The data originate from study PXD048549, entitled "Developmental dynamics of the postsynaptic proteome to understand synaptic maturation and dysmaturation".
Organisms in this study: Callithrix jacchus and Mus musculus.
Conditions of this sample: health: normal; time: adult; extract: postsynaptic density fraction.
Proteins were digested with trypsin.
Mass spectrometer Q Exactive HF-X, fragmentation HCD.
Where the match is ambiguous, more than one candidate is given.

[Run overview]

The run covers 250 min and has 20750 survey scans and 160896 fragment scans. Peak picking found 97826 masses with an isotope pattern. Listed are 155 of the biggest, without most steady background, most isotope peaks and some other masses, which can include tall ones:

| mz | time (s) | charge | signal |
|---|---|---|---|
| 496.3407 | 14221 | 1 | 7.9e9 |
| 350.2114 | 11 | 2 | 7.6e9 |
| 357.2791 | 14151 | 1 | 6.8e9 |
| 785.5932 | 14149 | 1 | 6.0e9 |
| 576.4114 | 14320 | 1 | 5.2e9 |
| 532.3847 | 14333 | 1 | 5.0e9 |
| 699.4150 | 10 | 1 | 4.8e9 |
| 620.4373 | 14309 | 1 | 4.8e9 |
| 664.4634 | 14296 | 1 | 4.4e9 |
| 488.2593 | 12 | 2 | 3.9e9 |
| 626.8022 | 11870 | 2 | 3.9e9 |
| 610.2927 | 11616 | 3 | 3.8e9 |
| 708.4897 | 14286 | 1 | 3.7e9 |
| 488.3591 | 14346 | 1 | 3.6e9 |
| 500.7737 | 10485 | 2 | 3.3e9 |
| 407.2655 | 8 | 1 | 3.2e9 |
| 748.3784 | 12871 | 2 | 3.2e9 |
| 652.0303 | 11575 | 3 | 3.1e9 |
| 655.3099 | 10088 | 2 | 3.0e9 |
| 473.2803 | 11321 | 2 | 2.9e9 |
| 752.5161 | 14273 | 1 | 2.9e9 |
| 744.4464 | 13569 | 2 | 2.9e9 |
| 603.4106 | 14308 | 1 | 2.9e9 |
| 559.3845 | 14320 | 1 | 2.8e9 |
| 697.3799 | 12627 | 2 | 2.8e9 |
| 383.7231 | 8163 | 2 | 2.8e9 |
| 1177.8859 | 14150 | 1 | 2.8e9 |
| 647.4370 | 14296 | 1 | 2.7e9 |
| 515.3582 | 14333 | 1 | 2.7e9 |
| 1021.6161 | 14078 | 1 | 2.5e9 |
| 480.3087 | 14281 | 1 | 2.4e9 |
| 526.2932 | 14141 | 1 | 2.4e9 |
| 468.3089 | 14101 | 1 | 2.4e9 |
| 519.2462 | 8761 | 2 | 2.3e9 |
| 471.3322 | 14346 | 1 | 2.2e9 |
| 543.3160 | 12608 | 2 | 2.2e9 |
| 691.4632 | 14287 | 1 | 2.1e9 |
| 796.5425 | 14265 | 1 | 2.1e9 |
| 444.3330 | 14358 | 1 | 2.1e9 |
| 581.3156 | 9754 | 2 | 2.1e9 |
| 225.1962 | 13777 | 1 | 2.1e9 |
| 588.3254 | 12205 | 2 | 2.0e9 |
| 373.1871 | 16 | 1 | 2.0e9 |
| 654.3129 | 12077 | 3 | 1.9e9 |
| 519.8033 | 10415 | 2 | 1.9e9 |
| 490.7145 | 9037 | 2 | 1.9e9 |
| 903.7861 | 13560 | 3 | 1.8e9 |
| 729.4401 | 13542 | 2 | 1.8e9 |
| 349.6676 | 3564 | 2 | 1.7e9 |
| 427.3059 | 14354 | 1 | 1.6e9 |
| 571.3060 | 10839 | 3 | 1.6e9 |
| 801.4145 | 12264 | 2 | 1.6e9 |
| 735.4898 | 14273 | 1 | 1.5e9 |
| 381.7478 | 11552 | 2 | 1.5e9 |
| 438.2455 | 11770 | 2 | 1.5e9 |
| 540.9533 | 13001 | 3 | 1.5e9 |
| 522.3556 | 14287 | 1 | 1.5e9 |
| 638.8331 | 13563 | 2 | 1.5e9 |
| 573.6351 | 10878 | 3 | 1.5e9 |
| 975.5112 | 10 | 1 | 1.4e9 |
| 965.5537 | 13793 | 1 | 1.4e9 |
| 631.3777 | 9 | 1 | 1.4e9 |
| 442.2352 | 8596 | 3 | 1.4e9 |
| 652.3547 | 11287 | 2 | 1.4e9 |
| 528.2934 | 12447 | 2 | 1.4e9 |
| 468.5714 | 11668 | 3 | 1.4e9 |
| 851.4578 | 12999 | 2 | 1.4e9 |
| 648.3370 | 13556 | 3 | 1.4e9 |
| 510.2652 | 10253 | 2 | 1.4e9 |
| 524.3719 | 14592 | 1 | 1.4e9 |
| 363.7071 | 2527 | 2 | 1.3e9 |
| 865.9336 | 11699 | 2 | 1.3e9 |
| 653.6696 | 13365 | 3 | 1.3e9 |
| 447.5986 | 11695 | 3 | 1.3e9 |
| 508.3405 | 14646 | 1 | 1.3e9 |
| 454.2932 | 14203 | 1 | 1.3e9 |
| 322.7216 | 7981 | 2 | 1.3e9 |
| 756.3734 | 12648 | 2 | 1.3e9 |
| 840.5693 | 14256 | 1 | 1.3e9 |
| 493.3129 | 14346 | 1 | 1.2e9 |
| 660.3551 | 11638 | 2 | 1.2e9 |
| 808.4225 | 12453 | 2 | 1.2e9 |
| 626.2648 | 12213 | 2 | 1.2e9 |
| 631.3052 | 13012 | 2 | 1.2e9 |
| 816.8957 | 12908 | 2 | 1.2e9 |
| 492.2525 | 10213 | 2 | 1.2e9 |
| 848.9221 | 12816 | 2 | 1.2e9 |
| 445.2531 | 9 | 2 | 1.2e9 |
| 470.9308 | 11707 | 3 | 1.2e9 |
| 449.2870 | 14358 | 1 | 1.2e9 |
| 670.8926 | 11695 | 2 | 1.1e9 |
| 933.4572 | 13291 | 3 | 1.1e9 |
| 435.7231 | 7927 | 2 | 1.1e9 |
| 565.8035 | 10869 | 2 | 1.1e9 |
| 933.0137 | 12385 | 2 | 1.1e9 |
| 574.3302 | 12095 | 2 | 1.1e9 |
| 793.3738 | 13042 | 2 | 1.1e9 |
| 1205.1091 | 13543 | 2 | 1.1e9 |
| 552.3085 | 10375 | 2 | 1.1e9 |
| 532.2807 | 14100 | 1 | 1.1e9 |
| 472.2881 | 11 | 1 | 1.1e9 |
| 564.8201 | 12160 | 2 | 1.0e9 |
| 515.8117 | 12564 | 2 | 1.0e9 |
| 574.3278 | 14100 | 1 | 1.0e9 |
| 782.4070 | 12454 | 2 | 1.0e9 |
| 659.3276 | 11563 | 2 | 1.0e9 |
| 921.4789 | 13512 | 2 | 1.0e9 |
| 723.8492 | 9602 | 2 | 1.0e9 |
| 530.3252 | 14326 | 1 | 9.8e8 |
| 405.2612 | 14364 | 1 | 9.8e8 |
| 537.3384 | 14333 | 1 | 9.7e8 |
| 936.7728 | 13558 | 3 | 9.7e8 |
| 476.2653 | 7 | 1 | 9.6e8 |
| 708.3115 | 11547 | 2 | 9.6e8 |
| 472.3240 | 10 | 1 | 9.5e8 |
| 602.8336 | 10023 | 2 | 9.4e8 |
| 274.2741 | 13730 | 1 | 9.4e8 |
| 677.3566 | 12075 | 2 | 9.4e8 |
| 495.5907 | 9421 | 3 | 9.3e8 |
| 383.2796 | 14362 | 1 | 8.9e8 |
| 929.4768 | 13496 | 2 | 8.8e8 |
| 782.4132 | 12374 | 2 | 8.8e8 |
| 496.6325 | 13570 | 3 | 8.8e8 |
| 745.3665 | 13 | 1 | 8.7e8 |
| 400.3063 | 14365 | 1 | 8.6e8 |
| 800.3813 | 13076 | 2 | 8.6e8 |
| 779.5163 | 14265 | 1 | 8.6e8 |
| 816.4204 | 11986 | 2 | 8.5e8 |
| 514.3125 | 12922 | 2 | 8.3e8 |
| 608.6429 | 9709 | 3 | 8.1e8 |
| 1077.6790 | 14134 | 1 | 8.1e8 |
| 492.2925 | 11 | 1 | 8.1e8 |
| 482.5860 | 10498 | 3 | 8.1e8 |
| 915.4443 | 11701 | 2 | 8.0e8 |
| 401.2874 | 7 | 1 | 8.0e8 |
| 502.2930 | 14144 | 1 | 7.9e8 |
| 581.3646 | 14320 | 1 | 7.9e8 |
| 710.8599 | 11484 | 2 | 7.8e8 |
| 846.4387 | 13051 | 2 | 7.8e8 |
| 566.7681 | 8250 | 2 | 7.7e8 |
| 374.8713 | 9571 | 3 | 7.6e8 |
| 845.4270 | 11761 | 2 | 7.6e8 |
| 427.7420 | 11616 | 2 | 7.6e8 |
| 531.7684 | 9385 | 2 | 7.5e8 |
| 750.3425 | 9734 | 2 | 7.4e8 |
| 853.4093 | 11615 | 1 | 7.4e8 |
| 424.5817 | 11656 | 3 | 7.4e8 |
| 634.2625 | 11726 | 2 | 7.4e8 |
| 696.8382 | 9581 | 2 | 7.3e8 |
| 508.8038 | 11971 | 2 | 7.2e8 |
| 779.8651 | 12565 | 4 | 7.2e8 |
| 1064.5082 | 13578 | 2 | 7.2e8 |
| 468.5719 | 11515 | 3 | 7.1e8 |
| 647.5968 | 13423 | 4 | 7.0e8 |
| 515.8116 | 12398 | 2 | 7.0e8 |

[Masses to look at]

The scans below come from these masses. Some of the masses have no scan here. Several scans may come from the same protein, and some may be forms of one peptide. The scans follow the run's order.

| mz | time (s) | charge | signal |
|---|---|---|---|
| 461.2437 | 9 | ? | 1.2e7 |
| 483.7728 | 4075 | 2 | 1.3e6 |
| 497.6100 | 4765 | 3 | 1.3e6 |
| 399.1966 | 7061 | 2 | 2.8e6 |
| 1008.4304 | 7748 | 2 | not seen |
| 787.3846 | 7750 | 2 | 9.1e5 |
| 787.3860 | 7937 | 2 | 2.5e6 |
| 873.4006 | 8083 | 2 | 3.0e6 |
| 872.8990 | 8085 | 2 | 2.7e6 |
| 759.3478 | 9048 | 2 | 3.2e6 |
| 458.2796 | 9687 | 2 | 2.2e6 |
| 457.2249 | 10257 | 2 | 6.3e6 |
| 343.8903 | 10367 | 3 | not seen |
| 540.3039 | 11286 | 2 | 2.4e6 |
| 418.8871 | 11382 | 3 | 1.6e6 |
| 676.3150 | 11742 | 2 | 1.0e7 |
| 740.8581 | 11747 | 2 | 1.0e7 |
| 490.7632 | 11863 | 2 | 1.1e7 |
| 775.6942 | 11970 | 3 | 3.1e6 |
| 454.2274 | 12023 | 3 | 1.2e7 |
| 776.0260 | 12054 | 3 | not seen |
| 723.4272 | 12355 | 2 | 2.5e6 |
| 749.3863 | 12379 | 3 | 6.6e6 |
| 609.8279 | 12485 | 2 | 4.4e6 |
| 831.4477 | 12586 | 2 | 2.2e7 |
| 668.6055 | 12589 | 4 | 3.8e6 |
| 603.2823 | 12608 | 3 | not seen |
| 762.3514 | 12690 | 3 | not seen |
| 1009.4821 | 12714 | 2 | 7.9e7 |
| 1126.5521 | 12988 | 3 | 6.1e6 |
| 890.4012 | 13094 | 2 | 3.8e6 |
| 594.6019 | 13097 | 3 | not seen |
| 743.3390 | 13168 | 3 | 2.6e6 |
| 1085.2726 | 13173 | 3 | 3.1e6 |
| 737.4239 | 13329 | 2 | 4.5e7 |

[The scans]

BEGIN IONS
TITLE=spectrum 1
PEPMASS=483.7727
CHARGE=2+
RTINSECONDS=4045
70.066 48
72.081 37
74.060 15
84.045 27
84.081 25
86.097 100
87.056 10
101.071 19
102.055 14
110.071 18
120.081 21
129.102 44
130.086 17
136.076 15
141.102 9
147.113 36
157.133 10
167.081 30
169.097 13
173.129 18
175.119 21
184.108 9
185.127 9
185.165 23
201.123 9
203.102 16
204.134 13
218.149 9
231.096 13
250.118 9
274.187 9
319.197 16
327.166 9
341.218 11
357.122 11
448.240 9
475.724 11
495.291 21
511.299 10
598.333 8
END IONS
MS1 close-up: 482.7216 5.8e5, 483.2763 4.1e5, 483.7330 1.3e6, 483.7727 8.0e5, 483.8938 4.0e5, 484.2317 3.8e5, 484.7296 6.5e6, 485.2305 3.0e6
Candidates, best first:
1. SLPASPPAAR 90%
Source protein: SH3 and multiple ankyrin repeat domains protein 1 (SHANK1, A0A2R8M8N6)
Labelled peaks: imm. P (70.066), imm. L/I (86.097), a2 (173.129), y1 (175.119), b2 (201.123), y5 (511.299), y6 (598.333)

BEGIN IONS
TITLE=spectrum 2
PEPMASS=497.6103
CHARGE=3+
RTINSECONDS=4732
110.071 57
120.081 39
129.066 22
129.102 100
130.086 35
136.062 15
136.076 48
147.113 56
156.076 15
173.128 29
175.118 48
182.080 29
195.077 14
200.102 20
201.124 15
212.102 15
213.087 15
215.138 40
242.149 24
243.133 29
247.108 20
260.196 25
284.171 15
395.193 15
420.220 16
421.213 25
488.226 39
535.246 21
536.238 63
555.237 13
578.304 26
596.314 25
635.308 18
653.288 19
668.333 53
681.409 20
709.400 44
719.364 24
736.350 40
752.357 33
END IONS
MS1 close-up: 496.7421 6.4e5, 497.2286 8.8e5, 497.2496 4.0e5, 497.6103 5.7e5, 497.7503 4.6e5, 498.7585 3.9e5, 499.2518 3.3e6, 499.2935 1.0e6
Candidates, best first:
1. RAPSPSLLPASEHK with an M+1 precursor 90%
Source protein: SH3 and multiple ankyrin repeat domains protein 1 (SHANK1, A0A2R8M8N6)
Labelled peaks: imm. H (110.071), y1-H2O (129.102), y1-NH3 (130.086), y1 (147.113), y2 (284.171), b6-H2O (578.304), b6 (596.314), y6 (668.333), b7 (709.400)

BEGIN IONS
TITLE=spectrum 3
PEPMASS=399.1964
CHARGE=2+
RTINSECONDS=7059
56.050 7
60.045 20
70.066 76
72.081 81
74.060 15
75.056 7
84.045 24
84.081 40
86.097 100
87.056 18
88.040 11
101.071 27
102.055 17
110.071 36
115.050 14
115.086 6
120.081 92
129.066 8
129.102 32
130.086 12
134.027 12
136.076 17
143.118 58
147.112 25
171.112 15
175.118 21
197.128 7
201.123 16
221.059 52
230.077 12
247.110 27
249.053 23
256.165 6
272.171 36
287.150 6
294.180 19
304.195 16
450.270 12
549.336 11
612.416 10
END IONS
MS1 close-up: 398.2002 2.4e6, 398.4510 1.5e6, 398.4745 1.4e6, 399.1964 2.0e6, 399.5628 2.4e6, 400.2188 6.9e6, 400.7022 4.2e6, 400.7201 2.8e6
Candidates, best first:
1. SC[+58.0055]VGVFK 60%
Source protein: Endoplasmic reticulum chaperone BIP (HSPA5, U3FXT1), if the peptide is right
Labelled peaks: a1 (60.045), imm. V (72.081), imm. K-NH3 (84.081), imm. F (120.081), y1-H2O (129.102), y1-NH3 (130.086), y1 (147.112), a2 (221.059), b2 (249.053), internal-VGV (256.165), y2 (294.180), y4 (450.270), y5 (549.336)

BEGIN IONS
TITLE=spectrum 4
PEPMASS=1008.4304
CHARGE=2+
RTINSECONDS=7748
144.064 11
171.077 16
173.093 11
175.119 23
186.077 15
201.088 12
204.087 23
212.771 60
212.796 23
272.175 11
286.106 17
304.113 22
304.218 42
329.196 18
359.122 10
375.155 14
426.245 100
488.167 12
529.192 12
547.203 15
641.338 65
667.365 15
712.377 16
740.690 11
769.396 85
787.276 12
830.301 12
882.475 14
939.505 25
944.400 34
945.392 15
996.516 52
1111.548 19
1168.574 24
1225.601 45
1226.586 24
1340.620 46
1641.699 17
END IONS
Candidates, best first:
1. STDAGDEDGGDGGLGAGGTPGPR 99%
Source protein: SH3 and multiple ankyrin repeat domains protein 1 (SHANK1, A0A2R8M8N6)
Labelled peaks: b2-H2O (171.077), y1 (175.119), y2 (272.175), b3-H2O (286.106), b3 (304.113), y3 (329.196), internal-DAGD (359.122), b4 (375.155), y4 (426.245), b6-H2O (529.192), b6 (547.203), y7 (641.338), y8 (712.377), y9 (769.396), y10 (882.475), y11 (939.505), y12 (996.516), y13 (1111.548), y14 (1168.574), y15 (1225.601), y16 (1340.620), y19 (1641.699)

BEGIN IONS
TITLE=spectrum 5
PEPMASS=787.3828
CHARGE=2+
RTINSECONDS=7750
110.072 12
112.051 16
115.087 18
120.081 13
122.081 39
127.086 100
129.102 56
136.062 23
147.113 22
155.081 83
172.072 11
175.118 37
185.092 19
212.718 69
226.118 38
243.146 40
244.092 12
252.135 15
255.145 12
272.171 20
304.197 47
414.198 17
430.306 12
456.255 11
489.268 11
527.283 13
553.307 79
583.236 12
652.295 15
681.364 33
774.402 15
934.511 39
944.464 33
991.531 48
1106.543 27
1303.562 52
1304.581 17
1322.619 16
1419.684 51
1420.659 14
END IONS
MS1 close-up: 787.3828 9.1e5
Candidates, best first:
1. GPPSEDGPGVQPPSPR 99%
Source protein: SH3 and multiple ankyrin repeat domains protein 1 (SHANK1, A0A2R8M8N6)
Labelled peaks: a2 (127.086), b2 (155.081), y1 (175.118), internal-PS (185.092), internal-QP (226.118), b3 (252.135), y2-NH3 (255.145), y2 (272.171), y4 (456.255), y5 (553.307), b6 (583.236), y6 (681.364), y9 (934.511), y10 (991.531), y11 (1106.543), y13 (1322.619), y14 (1419.684)

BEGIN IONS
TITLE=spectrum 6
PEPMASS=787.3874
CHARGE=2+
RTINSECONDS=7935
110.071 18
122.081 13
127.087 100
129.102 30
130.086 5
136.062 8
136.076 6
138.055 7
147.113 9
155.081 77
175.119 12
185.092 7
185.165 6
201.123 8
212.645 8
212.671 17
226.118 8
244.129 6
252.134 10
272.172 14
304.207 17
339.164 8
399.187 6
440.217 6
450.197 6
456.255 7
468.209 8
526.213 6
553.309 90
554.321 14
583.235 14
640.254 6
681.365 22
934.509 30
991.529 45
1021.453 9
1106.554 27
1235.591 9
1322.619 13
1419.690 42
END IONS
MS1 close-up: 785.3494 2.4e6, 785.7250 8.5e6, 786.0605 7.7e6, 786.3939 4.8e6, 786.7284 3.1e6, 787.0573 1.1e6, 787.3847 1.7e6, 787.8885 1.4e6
The same precursor as scan 5, but 3 min later. Recurring here: scan 5's y4, y5, y6, y9, y10, y11, y13 and y14.
Candidates, best first:
1. GPPSEDGPGVQPPSPR 99%
Source protein: SH3 and multiple ankyrin repeat domains protein 1 (SHANK1, A0A2R8M8N6)
Labelled peaks: a2 (127.087), b2 (155.081), y1 (175.119), internal-PS (185.092), internal-QP (226.118), b3 (252.134), y2 (272.172), b4 (339.164), b5-H2O (450.197), y4 (456.255), b5 (468.209), internal-PPSED (526.213), y5 (553.309), b6 (583.235), b7 (640.254), y6 (681.365), y9 (934.509), y10 (991.529), b11 (1021.453), y11 (1106.554), y12 (1235.591), y13 (1322.619), y14 (1419.690)

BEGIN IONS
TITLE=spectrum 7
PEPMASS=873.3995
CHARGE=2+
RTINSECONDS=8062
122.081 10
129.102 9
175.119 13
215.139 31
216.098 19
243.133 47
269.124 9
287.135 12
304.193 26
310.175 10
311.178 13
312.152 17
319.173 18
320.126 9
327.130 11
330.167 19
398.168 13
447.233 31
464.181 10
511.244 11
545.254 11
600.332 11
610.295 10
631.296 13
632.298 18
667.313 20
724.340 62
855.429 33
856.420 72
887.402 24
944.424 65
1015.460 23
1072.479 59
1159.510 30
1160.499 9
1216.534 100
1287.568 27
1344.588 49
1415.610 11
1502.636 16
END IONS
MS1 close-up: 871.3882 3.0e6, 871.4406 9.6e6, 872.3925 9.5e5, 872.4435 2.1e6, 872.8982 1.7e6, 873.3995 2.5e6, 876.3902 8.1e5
Candidates, best first:
1. LESAGAGSGAGYGGYGAGSR with an M+1 precursor 99%
Source protein: SH3 and multiple ankyrin repeat domains protein 1 (SHANK1, A0A2R8M8N6)
Labelled peaks: y1 (175.119), a2 (215.139), internal-SAG (216.098), b2 (243.133), internal-SAGA (287.135), b3-H2O (312.152), y3 (319.173), b3 (330.167), y5 (447.233), b6-H2O (511.244), y6 (610.295), y7 (667.313), y8 (724.340), y9 (887.402), y10 (944.424), y11 (1015.460), y12 (1072.479), y13 (1159.510), y14 (1216.534), y15 (1287.568), y16 (1344.588), y17 (1415.610)

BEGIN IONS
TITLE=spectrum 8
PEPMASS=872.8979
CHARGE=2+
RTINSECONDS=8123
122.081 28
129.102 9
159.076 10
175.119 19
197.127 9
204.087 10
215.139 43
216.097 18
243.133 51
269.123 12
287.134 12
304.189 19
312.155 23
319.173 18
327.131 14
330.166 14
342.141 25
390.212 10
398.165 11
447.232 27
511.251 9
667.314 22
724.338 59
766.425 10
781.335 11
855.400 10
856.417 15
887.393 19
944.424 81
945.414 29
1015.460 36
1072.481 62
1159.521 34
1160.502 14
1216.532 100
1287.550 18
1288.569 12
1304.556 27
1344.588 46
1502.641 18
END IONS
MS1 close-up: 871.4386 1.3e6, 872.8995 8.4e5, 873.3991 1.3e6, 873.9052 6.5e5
Candidates, best first:
1. LESAGAGSGAGYGGYGAGSR 99%
Source protein: SH3 and multiple ankyrin repeat domains protein 1 (SHANK1, A0A2R8M8N6)
Labelled peaks: internal-SA (159.076), y1 (175.119), a2 (215.139), internal-SAG (216.097), b2 (243.133), internal-SAGA (287.134), b3-H2O (312.155), y3 (319.173), b3 (330.166), y4 (390.212), y5 (447.232), b6-H2O (511.251), y7 (667.314), y8 (724.338), y9 (887.393), y10 (944.424), y11 (1015.460), y12 (1072.481), y13 (1159.521), y14 (1216.532), y16 (1344.588)

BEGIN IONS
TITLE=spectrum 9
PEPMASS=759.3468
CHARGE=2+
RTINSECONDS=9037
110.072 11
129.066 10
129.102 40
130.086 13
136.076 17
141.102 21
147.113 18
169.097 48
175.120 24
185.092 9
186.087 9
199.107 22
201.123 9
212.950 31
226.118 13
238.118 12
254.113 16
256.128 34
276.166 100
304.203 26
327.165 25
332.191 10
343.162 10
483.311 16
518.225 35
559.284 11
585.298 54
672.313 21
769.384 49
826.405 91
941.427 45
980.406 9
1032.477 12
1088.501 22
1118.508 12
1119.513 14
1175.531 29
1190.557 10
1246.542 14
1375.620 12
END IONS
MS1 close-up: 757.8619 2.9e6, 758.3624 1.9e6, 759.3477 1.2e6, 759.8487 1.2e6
Candidates, best first:
1. SSPASFDGPSPPDTR 99%
Source protein: SH3 and multiple ankyrin repeat domains protein 1 (SHANK1, A0A2R8M8N6)
Labelled peaks: internal-PA-CO (141.102), internal-PA (169.097), y1 (175.120), internal-SP (185.092), internal-SPA-H2O (238.118), b3-H2O (254.113), internal-SPA (256.128), y2 (276.166), b4 (343.162), internal-PASFD (518.225), y5 (585.298), y13++ (672.313), y7 (769.384), y8 (826.405), y9 (941.427), y10 (1088.501), y11 (1175.531)

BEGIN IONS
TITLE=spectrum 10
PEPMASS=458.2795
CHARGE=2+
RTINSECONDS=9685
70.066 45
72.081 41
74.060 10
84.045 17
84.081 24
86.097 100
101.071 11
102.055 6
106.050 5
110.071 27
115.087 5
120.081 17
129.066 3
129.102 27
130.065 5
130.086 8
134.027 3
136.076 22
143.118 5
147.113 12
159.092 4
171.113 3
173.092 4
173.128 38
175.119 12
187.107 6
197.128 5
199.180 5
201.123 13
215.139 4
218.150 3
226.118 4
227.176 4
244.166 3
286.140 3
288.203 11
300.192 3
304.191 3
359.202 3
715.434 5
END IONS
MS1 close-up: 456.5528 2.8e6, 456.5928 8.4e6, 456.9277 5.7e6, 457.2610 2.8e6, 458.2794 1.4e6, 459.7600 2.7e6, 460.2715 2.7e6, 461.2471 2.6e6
Candidates, best first:
1. TVVADVLAK 99%
Source protein: Unconventional myosin-X (MYO10, A0A8I4A4S3)
Labelled peaks: imm. V (72.081), a1 (74.060), imm. K-NH3 (84.081), imm. L/I (86.097), y1-H2O (129.102), y1-NH3 (130.086), internal-VA-CO (143.118), y1 (147.113), internal-VA (171.113), a2 (173.128), b2 (201.123), y2 (218.150), internal-VAD (286.140), b3 (300.192), y7 (715.434)

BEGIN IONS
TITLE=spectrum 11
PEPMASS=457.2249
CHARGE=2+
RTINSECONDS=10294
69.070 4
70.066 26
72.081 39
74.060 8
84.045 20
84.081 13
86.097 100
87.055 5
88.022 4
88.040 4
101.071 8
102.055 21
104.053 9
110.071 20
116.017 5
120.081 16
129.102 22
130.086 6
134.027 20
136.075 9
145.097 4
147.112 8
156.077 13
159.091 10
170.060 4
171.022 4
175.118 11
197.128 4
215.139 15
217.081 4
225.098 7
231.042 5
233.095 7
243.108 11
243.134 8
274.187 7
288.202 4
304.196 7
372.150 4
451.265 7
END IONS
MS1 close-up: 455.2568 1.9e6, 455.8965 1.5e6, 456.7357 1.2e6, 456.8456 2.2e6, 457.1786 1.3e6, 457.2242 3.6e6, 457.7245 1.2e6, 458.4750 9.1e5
Candidates, best first: none found

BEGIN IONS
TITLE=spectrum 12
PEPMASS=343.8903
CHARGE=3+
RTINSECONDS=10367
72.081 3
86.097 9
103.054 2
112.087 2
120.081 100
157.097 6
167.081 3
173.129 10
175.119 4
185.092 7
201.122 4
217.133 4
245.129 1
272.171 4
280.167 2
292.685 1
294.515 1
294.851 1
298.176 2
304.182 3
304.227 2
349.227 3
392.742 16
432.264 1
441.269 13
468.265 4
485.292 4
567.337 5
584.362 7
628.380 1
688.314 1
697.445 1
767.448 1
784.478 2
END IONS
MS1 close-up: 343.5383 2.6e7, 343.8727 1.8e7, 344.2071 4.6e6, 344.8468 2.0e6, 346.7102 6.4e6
Candidates, best first: unidentified

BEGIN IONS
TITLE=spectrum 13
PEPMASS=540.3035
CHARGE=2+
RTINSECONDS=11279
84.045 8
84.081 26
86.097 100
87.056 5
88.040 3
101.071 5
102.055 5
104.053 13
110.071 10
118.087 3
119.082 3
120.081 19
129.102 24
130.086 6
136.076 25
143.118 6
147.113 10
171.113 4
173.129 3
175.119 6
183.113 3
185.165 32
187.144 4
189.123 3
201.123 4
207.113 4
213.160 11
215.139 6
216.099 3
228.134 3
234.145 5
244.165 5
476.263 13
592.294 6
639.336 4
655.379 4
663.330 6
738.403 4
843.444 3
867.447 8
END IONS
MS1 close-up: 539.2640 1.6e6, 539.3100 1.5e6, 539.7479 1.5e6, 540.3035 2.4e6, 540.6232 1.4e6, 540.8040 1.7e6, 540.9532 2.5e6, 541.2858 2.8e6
Candidates, best first:
1. VIEVYDLTK 99%
Source protein: Phagophore assembly factor 1 (PHAF1, A0A2R8P3G7)
Labelled peaks: imm. E-H2O (84.045), imm. K-NH3 (84.081), imm. L/I (86.097), imm. D (88.040), imm. E (102.055), y1-H2O (129.102), y1-NH3 (130.086), imm. Y (136.076), y1 (147.113), a2 (185.165), internal-LT-CO (187.144), b2 (213.160), internal-LT (215.139), y5 (639.336), y6 (738.403), y7 (867.447)

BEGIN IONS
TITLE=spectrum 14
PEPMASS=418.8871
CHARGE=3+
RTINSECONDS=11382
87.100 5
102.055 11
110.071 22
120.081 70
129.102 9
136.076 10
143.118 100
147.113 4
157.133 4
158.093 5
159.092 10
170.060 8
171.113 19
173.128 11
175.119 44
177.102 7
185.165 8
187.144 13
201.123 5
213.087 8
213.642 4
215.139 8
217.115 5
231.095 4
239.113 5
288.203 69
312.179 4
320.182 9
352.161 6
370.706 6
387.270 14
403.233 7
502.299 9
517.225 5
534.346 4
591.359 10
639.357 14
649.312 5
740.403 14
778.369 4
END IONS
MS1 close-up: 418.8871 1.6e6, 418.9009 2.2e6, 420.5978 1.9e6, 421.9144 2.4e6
Candidates, best first:
1. KDSEGFGFVLR 99%
Source protein: SH3 and multiple ankyrin repeat domains protein 1 (SHANK1, A0A2R8M8N6)
Labelled peaks: imm. E (102.055), imm. F (120.081), y1-NH3 (158.093), y1 (175.119), y2 (288.203), y3 (387.270), b5 (517.225), y5 (591.359)
Probable co-eluting peptide: GLETLTHVDLR, charge 3, m/z 418.57; its peaks: b2 (171.113), y3 (403.233), y4 (502.299), y5 (639.357), y6 (740.403)

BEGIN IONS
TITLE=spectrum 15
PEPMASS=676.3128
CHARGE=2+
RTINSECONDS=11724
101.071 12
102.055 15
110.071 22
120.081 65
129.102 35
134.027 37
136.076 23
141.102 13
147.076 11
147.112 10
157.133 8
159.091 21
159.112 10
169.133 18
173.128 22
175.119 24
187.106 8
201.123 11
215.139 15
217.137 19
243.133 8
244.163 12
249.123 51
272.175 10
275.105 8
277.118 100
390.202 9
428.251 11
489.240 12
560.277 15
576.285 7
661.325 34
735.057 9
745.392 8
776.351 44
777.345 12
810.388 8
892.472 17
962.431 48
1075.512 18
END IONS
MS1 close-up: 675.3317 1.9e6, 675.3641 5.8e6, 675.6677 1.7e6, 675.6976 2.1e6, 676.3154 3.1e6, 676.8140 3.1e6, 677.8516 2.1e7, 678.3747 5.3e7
Candidates, best first:
1. FEIWDTAGQER 90%
Source protein: Ras-related protein Rab-5C (Rab5c, P35278, Mus musculus) (or a close relative)
Labelled peaks: imm. Q (101.071), imm. E (102.055), imm. F (120.081), imm. W (159.091), y1 (175.119), internal-EI-CO (215.139), internal-EI (243.133), a2 (249.123), b2 (277.118), b3 (390.202), y4 (489.240), y5 (560.277), b4 (576.285), y6 (661.325), y7 (776.351), y8 (962.431), y9 (1075.512)

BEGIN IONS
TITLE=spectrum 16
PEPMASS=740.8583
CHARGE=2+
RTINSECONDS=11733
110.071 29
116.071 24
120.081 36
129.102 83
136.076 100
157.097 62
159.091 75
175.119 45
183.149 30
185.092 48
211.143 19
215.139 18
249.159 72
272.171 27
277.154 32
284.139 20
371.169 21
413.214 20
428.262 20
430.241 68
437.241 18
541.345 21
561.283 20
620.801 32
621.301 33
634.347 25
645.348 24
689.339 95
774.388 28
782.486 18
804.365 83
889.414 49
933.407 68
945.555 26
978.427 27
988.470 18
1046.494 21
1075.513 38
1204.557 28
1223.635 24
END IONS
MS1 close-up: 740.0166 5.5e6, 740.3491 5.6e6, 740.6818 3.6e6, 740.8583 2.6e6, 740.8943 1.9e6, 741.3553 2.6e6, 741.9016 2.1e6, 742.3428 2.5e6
Candidates, best first:
1. YLESVDEGGVAWR 99%
Source protein: SH3 and multiple ankyrin repeat domains protein 1 (SHANK1, A0A2R8M8N6)
Labelled peaks: imm. Y (136.076), imm. W (159.091), y1 (175.119), a2 (249.159), b2 (277.154), y6 (645.348), y7 (774.388), y8 (889.414), y10 (1075.513), y11 (1204.557)

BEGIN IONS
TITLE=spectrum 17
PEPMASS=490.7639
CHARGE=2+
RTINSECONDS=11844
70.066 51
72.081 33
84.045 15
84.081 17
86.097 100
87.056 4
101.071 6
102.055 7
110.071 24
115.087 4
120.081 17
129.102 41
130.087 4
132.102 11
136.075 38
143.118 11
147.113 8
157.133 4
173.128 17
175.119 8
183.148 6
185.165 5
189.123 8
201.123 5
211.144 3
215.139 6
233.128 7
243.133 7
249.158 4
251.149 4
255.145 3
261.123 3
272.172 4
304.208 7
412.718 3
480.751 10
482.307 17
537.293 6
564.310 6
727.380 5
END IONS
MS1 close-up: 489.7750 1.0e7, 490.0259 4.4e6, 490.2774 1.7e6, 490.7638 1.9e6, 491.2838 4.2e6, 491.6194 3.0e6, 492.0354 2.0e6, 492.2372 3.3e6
Candidates, best first:
1. GVPYLEFR 95%
Source protein: SH3 and multiple ankyrin repeat domains protein 1 (SHANK1, A0A2R8M8N6)
Labelled peaks: imm. P (70.066), imm. V (72.081), imm. E-H2O (84.045), imm. L/I (86.097), imm. E (102.055), imm. F (120.081), a2 (129.102), imm. Y (136.075), y1 (175.119), internal-LE-CO (215.139), internal-PY-CO (233.128), internal-LE (243.133), internal-PY (261.123), y6++ (412.718), y4 (564.310), y5 (727.380)

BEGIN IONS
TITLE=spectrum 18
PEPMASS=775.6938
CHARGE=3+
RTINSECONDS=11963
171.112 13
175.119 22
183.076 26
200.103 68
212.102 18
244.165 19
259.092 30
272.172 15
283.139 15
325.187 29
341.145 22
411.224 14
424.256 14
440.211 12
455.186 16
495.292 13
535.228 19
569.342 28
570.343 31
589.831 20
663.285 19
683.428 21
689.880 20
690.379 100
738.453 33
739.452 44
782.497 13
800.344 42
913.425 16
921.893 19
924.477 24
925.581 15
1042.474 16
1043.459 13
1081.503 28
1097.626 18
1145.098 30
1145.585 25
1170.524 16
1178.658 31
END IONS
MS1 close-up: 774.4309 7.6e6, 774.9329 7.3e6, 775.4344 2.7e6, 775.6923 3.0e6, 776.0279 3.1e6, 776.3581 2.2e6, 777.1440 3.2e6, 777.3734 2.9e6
Candidates, best first:
1. AQLGIADENGWQEIHQAC[+58.0055]QR 90%
Source protein: SH3 and multiple ankyrin repeat domains protein 1 (SHANK1, A0A2R8M8N6)
Labelled peaks: y1 (175.119), b2-NH3 (183.076), b2 (200.103), y4 (535.228), y5 (663.285), y6 (800.344), y7 (913.425), y15++ (921.893), y8 (1042.474), y9 (1170.524)

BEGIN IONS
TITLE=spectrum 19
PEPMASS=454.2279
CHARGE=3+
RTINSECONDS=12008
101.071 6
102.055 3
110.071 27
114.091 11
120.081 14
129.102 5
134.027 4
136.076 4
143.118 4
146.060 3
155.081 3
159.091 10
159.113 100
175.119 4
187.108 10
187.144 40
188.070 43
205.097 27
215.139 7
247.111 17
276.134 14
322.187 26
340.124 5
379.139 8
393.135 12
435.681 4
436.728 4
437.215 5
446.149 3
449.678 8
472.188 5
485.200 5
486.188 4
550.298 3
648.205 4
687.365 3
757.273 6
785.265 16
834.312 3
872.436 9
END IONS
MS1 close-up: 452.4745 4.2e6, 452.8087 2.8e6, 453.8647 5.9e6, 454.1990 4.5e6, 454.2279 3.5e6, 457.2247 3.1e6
Candidates, best first:
1. TLC[+58.0055]LGGAHIDFR 99%
Source protein: SH3 and multiple ankyrin repeat domains protein 1 (SHANK1, A0A2R8M8N6)
Labelled peaks: imm. H (110.071), imm. F (120.081), y1 (175.119), a2 (187.144), b2 (215.139), y2 (322.187), y3 (437.215), y4 (550.298), y8 (872.436)

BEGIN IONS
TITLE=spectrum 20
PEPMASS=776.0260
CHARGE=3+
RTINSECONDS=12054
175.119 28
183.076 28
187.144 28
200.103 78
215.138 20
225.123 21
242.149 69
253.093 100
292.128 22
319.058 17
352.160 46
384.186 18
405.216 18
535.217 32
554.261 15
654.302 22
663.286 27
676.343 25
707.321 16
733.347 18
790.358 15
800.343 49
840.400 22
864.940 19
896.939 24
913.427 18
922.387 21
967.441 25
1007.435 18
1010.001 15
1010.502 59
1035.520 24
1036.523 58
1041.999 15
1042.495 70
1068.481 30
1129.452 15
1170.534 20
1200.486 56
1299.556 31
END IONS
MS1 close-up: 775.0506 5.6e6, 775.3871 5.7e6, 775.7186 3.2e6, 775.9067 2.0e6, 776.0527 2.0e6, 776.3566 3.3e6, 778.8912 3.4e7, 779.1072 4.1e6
Against scan 18, this peptide measures about 1.00 Da heavier. Recurring here: that scan's b2, y1, y5, y6 and y9. Shifted by that mass, divided by the ion's charge: that scan's y15++ to 922.387.
Candidates, best first:
1. AQLGIADEN[+0.9840]GWQEIHQAC[+58.0055]QR 85%
Source protein: SH3 and multiple ankyrin repeat domains protein 1 (SHANK1, A0A2R8M8N6)
Labelled peaks: y1 (175.119), b2-NH3 (183.076), b2 (200.103), internal-GIA (242.149), y5 (663.286), y11++ (707.321), y6 (800.343), b9 (913.427), y15++ (922.387), y17++ (1007.435), y9 (1170.534)

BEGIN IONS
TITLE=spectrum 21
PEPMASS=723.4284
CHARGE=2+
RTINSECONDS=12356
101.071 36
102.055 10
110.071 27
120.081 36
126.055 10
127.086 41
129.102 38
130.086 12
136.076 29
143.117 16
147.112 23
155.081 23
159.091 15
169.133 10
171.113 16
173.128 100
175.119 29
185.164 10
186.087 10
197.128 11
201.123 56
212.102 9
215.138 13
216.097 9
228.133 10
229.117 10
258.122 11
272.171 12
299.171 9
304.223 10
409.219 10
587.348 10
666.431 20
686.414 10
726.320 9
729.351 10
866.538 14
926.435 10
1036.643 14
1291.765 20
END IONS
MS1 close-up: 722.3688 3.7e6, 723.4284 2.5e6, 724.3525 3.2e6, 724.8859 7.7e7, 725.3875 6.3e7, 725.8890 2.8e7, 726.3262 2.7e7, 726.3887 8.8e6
Candidates, best first:
1. GPPGTGLTVPPALLR 90%
Source protein: SH3 and multiple ankyrin repeat domains protein 1 (SHANK1, A0A2R8M8N6)
Labelled peaks: a2 (127.086), b2 (155.081), y1 (175.119), internal-GTG (216.097), y6 (666.431), y14-NH3++ (686.414), y8 (866.538), y10 (1036.643), y13 (1291.765)

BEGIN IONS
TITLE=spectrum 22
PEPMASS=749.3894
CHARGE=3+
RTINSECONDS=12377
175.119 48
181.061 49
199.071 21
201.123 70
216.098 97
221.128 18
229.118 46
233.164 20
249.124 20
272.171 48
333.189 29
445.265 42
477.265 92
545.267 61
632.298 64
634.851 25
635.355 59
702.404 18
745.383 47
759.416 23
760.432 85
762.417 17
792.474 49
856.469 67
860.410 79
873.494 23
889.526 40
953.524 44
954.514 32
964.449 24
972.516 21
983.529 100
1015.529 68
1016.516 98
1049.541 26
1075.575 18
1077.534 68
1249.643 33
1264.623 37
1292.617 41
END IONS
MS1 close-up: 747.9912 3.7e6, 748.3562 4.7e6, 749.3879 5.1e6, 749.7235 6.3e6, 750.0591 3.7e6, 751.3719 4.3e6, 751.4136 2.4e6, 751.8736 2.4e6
Candidates, best first:
1. SQPSYERPSFLPPGPGLM[+15.9949]LR with an M+1 precursor 85%
Source protein: SH3 and multiple ankyrin repeat domains protein 1 (SHANK1, A0A2R8M8N6)
Labelled peaks: y1 (175.119), b2-NH3 (199.071), b2 (216.098), y9-CH4SO++ (445.265), y9++ (477.265), y7 (759.416), y8-CH4SO (792.474), y8 (856.469), y9-CH4SO (889.526), y9 (953.524), y18-CH4SO++ (983.529), y18++ (1015.529), a11 (1264.623), b11 (1292.617)

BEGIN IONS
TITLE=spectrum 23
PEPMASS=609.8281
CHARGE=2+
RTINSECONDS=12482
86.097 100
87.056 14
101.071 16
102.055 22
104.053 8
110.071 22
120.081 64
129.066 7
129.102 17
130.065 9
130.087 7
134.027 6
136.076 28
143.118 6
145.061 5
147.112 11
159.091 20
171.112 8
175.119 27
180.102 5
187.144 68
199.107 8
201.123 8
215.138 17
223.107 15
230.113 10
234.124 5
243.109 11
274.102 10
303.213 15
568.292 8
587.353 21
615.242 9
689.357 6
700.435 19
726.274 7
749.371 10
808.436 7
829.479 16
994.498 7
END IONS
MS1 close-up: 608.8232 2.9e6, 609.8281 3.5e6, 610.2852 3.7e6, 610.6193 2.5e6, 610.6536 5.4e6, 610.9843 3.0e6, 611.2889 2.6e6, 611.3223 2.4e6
Candidates, best first:
1. AGNFELGELIR 99%
Source protein: SH3 and multiple ankyrin repeat domains protein 1 (SHANK1, A0A2R8M8N6)
Labelled peaks: imm. L/I (86.097), imm. N (87.056), a2 (101.071), imm. E (102.055), imm. F (120.081), b2 (129.066), internal-LG-CO (143.118), internal-LG (171.112), y1 (175.119), b3 (243.109), y5 (587.353), y6 (700.435), y7 (829.479)

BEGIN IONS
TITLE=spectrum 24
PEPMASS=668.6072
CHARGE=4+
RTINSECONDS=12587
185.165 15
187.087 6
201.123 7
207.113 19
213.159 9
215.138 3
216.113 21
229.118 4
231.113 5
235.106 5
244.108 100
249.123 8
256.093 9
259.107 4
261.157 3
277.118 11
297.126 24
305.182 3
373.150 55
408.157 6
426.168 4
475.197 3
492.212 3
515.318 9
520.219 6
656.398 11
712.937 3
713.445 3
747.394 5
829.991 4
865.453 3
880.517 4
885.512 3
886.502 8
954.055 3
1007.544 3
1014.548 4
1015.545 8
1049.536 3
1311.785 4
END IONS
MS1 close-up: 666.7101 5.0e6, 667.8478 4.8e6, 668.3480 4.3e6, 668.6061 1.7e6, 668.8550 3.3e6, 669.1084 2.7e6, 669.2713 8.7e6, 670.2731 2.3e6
Candidates, best first:
1. AYGGGGGSSAFTSFLPPRPLVHPLTGK 90%
Source protein: SH3 and multiple ankyrin repeat domains protein 1 (SHANK1, A0A2R8M8N6)
Labelled peaks: y4-NH3++ (201.123), a2 (207.113), b2 (235.106), y3 (305.182), y5 (515.318), b7 (520.219), y12++ (656.398), y13++ (712.937), y15++ (829.991), y16++ (880.517), y17++ (954.055), y12 (1311.785)

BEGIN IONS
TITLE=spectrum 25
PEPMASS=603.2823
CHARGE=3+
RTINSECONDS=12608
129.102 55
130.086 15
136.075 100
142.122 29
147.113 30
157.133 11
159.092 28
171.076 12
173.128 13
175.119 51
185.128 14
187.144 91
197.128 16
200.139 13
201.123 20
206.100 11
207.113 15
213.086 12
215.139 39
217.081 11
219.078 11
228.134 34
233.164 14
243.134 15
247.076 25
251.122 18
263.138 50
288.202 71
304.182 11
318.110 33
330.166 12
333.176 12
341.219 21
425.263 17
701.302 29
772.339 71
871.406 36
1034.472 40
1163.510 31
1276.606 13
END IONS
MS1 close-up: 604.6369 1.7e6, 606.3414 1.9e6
Candidates, best first:
1. ITDMALEYVAC[+58.0055]DLHR 99%
Source protein: F-box/LRR-repeat protein 16 (Fbxl16, A2RT62, Mus musculus)
Labelled peaks: imm. Y (136.075), internal-AL-CO (157.133), y1 (175.119), internal-AL (185.128), a2 (187.144), b2-H2O (197.128), b2 (215.139), internal-TD (217.081), internal-DM-CO (219.078), internal-LE (243.134), internal-DM (247.076), internal-YV (263.138), internal-DMA (318.110), b3 (330.166), y3 (425.263), y5 (701.302), y6 (772.339), y7 (871.406), y8 (1034.472), y9 (1163.510), y10 (1276.606)

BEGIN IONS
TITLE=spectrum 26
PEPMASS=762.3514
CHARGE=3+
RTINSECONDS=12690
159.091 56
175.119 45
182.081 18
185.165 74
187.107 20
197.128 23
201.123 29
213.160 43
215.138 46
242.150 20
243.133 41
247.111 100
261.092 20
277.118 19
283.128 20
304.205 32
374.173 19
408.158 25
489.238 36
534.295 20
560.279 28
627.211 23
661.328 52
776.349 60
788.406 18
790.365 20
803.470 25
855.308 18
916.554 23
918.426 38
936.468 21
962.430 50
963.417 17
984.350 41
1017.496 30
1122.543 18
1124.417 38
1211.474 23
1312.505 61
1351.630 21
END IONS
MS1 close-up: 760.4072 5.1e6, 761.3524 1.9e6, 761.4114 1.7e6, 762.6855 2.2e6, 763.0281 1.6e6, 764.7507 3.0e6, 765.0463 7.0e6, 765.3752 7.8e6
Relative to scan 15, the neutral mass is about 933.42 Da heavier. Shared peaks include that scan's y1, y4, y5, y6, y7 and y8.
Candidates, best first:
1. C[+58.0055]LDDTTVKFEIWDTAGQER 90%
Source protein: Ras-related protein Rab-5C (Rab5c, P35278, Mus musculus) (or a close relative)
Labelled peaks: imm. W (159.091), y1 (175.119), a2 (247.111), y4 (489.238), y5 (560.279), y6 (661.328), y7 (776.349), b16-H2O++ (918.426), y8 (962.430), y11 (1351.630)

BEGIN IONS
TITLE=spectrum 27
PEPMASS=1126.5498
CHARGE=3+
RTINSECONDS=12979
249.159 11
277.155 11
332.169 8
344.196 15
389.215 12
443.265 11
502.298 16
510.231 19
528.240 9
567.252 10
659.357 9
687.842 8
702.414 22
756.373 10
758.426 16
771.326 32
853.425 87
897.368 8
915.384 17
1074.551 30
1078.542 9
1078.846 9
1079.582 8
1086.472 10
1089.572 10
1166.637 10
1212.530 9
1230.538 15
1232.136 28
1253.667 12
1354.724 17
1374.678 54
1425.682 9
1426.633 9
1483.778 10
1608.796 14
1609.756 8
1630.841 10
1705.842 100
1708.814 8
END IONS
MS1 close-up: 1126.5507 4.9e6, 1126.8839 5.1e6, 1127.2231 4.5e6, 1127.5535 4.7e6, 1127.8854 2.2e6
Candidates, best first:
1. GSPTGGAGGSADPFAPVFVPPHPGMSGGLGGALSGASR 60%
Source protein: SH3 and multiple ankyrin repeat domains protein 1 (SHANK1, A0A2R8M8N6), if the peptide is right
Labelled peaks: internal-PPH (332.169), internal-PVF (344.196), internal-PVFV (443.265), b7-H2O (510.231), b7 (528.240), b8-H2O (567.252), internal-PFAPVF (659.357), y16++ (687.842), y17++ (756.373), y19++ (853.425), b12-H2O (897.368), b12 (915.384), y23++ (1074.551), y13 (1089.572), b15-H2O (1212.530), b15 (1230.538), y26++ (1232.136), y16 (1374.678), y31++ (1425.682), y18 (1608.796), y19 (1705.842)

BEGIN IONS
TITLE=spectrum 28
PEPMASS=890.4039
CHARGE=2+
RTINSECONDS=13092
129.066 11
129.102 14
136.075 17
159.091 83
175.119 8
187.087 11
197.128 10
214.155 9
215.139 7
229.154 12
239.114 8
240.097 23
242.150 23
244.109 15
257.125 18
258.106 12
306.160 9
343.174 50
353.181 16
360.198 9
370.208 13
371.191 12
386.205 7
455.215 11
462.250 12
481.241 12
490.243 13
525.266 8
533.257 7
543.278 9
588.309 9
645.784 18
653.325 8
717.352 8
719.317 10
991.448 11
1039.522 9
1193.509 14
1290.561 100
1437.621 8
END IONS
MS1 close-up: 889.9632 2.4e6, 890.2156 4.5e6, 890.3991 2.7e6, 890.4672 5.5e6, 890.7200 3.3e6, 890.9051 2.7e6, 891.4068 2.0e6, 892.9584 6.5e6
Candidates, best first:
1. VGWFPSDC[+58.0055]LEEVANR 99%
Source protein: SH3 and multiple ankyrin repeat domains protein 1 (SHANK1, A0A2R8M8N6)
Labelled peaks: a2 (129.102), imm. W (159.091), y1 (175.119), internal-GW (244.109), b3 (343.174), y3 (360.198), a4 (462.250), b4 (490.243), y5 (588.309), y11++ (645.784), y6 (717.352), y12++ (719.317), y8 (991.448), y10 (1193.509), y11 (1290.561), y12 (1437.621)

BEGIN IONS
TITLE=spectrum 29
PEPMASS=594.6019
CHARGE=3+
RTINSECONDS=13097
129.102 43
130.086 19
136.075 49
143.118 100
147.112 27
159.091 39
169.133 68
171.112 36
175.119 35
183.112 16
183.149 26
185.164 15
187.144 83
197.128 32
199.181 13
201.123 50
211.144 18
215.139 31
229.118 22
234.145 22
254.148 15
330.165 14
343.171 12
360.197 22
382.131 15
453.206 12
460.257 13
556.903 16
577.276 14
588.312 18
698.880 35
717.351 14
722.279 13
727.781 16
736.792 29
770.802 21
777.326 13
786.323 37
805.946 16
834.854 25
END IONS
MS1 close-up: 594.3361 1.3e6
Candidates, best first:
1. VGWFPSDC[+58.0055]LEEVANR with an M+2 precursor 60%
Source protein: SH3 and multiple ankyrin repeat domains protein 1 (SHANK1, A0A2R8M8N6), if the peptide is right
Labelled peaks: a2 (129.102), imm. W (159.091), y1 (175.119), b3 (343.171), y3 (360.197), y5 (588.312), y6 (717.351)

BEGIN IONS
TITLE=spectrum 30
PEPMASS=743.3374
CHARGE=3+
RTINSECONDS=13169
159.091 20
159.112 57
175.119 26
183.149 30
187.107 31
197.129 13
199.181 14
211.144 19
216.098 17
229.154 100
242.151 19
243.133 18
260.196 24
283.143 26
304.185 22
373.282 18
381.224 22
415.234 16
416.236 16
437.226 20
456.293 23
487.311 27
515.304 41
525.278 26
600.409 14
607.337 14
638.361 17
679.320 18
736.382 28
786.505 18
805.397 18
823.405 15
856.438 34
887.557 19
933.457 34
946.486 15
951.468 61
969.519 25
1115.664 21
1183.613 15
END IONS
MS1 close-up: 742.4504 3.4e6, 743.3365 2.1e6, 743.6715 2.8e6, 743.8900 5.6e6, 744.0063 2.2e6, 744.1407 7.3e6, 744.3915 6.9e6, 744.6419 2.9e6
Candidates, best first:
1. SVYFGDSC[+58.0055]QDVLSMLGSPHK 90%
Source protein: Phagophore assembly factor 1 (PHAF1, A0A2R8P3G7)
Labelled peaks: a2 (159.112), b2 (187.107), y3 (381.224), y5 (525.278), y6 (638.361), y8 (856.438), y9 (969.519), y11 (1183.613)
Probable co-eluting peptide: WLHGLESQIQSDDYGKDLTSVNILLK, charge 4, m/z 743.89; its peaks: y2 (260.196), y3 (373.282), b3 (437.226), y5 (600.409), b5 (607.337), b6 (736.382), y7 (786.505), b7 (823.405), y8 (887.557), b8 (951.468), y10 (1115.664)

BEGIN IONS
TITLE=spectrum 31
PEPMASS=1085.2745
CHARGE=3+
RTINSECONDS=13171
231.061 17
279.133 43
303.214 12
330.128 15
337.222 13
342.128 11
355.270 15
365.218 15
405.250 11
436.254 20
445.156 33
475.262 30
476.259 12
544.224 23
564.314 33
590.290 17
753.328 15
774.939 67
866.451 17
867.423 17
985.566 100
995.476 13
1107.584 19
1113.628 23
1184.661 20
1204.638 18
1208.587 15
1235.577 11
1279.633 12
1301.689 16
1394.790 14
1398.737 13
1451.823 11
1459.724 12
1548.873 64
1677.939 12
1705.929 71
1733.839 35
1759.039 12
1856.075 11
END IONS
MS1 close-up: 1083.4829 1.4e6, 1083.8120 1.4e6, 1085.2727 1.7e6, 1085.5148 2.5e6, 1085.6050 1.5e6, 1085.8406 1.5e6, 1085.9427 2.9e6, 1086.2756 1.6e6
Candidates, best first:
1. KLLPWEEGPGPPPPPLPGPLAQPQASALATVK 90%
Source protein: SH3 and multiple ankyrin repeat domains protein 1 (SHANK1, A0A2R8M8N6)
Labelled peaks: b3 (355.270), internal-PLPG (365.218), internal-PPPL (405.250), internal-PGPLA (436.254), internal-PGPLAQ (564.314), y16++ (774.939), y10 (985.566), b10 (1107.584), y11 (1113.628), y12 (1184.661), b11 (1204.638), b12 (1301.689), y14 (1394.790), b13 (1398.737), y15 (1451.823), y16 (1548.873), a16 (1677.939), b16 (1705.929), y19 (1856.075)

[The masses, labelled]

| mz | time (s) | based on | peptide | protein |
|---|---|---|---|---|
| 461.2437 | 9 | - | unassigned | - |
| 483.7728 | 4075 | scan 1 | SLPASPPAAR | SHANK1 |
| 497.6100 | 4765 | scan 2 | RAPSPSLLPASEHK with an M+1 precursor | SHANK1 |
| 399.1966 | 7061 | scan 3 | SC[+58.0055]VGVFK (uncertain) | HSPA5, if the peptide is right |
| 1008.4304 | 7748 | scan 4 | STDAGDEDGGDGGLGAGGTPGPR | SHANK1 |
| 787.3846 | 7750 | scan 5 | GPPSEDGPGVQPPSPR | SHANK1 |
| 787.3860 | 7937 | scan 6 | GPPSEDGPGVQPPSPR | SHANK1 |
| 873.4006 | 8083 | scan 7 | LESAGAGSGAGYGGYGAGSR with an M+1 precursor | SHANK1 |
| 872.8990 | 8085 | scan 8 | LESAGAGSGAGYGGYGAGSR | SHANK1 |
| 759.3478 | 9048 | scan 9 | SSPASFDGPSPPDTR | SHANK1 |
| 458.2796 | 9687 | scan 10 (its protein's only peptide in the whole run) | TVVADVLAK | MYO10 (rests on one peptide) |
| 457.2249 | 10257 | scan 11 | unassigned | - |
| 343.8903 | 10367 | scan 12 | unassigned | - |
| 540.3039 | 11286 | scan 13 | VIEVYDLTK | PHAF1 |
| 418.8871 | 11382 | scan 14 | KDSEGFGFVLR | SHANK1 |
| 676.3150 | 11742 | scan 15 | FEIWDTAGQER | Rab5c (or a close relative) |
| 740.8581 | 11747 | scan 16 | YLESVDEGGVAWR | SHANK1 |
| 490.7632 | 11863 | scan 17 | GVPYLEFR | SHANK1 |
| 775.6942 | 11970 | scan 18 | AQLGIADENGWQEIHQAC[+58.0055]QR | SHANK1 |
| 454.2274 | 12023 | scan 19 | TLC[+58.0055]LGGAHIDFR | SHANK1 |
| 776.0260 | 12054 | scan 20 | AQLGIADEN[+0.9840]GWQEIHQAC[+58.0055]QR | SHANK1 |
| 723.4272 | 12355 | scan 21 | GPPGTGLTVPPALLR | SHANK1 |
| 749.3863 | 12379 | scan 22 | SQPSYERPSFLPPGPGLM[+15.9949]LR with an M+1 precursor | SHANK1 |
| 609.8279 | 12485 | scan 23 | AGNFELGELIR | SHANK1 |
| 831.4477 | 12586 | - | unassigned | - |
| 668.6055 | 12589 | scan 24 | AYGGGGGSSAFTSFLPPRPLVHPLTGK | SHANK1 |
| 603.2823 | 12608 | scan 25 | ITDMALEYVAC[+58.0055]DLHR | Fbxl16 |
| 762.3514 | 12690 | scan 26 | C[+58.0055]LDDTTVKFEIWDTAGQER | Rab5c (or a close relative) |
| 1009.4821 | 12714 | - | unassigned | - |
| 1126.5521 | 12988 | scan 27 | GSPTGGAGGSADPFAPVFVPPHPGMSGGLGGALSGASR (uncertain) | SHANK1, if the peptide is right |
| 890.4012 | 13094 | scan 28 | VGWFPSDC[+58.0055]LEEVANR | SHANK1 |
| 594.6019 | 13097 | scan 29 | VGWFPSDC[+58.0055]LEEVANR with an M+2 precursor (uncertain) | SHANK1, if the peptide is right |
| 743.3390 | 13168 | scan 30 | SVYFGDSC[+58.0055]QDVLSMLGSPHK | PHAF1 |
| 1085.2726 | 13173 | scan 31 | KLLPWEEGPGPPPPPLPGPLAQPQASALATVK | SHANK1 |
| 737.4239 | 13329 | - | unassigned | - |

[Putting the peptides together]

- Scans 1, 2, 4, 5, 6, 7, 8, 9, 14, 16, 17, 18, 19, 20, 21, 22, 23, 24, 28 and 31: 17 peptides of SH3 and multiple ankyrin repeat domains protein 1 (SHANK1, A0A2R8M8N6). These scans cover residues 148-155, 232-243, 305-324, 390-400, 422-436, 600-614, 669-679, 701-713, 876-895, 973-987, 1265-1287, 1307-1353, 1440-1449, 1517-1532, 1844-1875 and 2005-2018 of its 2169 residues. Scans 27 and 29 may belong here too.
- Scans 13 and 30: 2 peptides of Phagophore assembly factor 1 (PHAF1, A0A2R8P3G7). These scans cover residues 78-86 and 238-257 of its 425 residues.
- Scans 15 and 26: 2 peptides of Ras-related protein Rab-5C (Rab5c, P35278, Mus musculus). These scans cover residues 64-82 of its 216 residues. Each could also come from a close relative.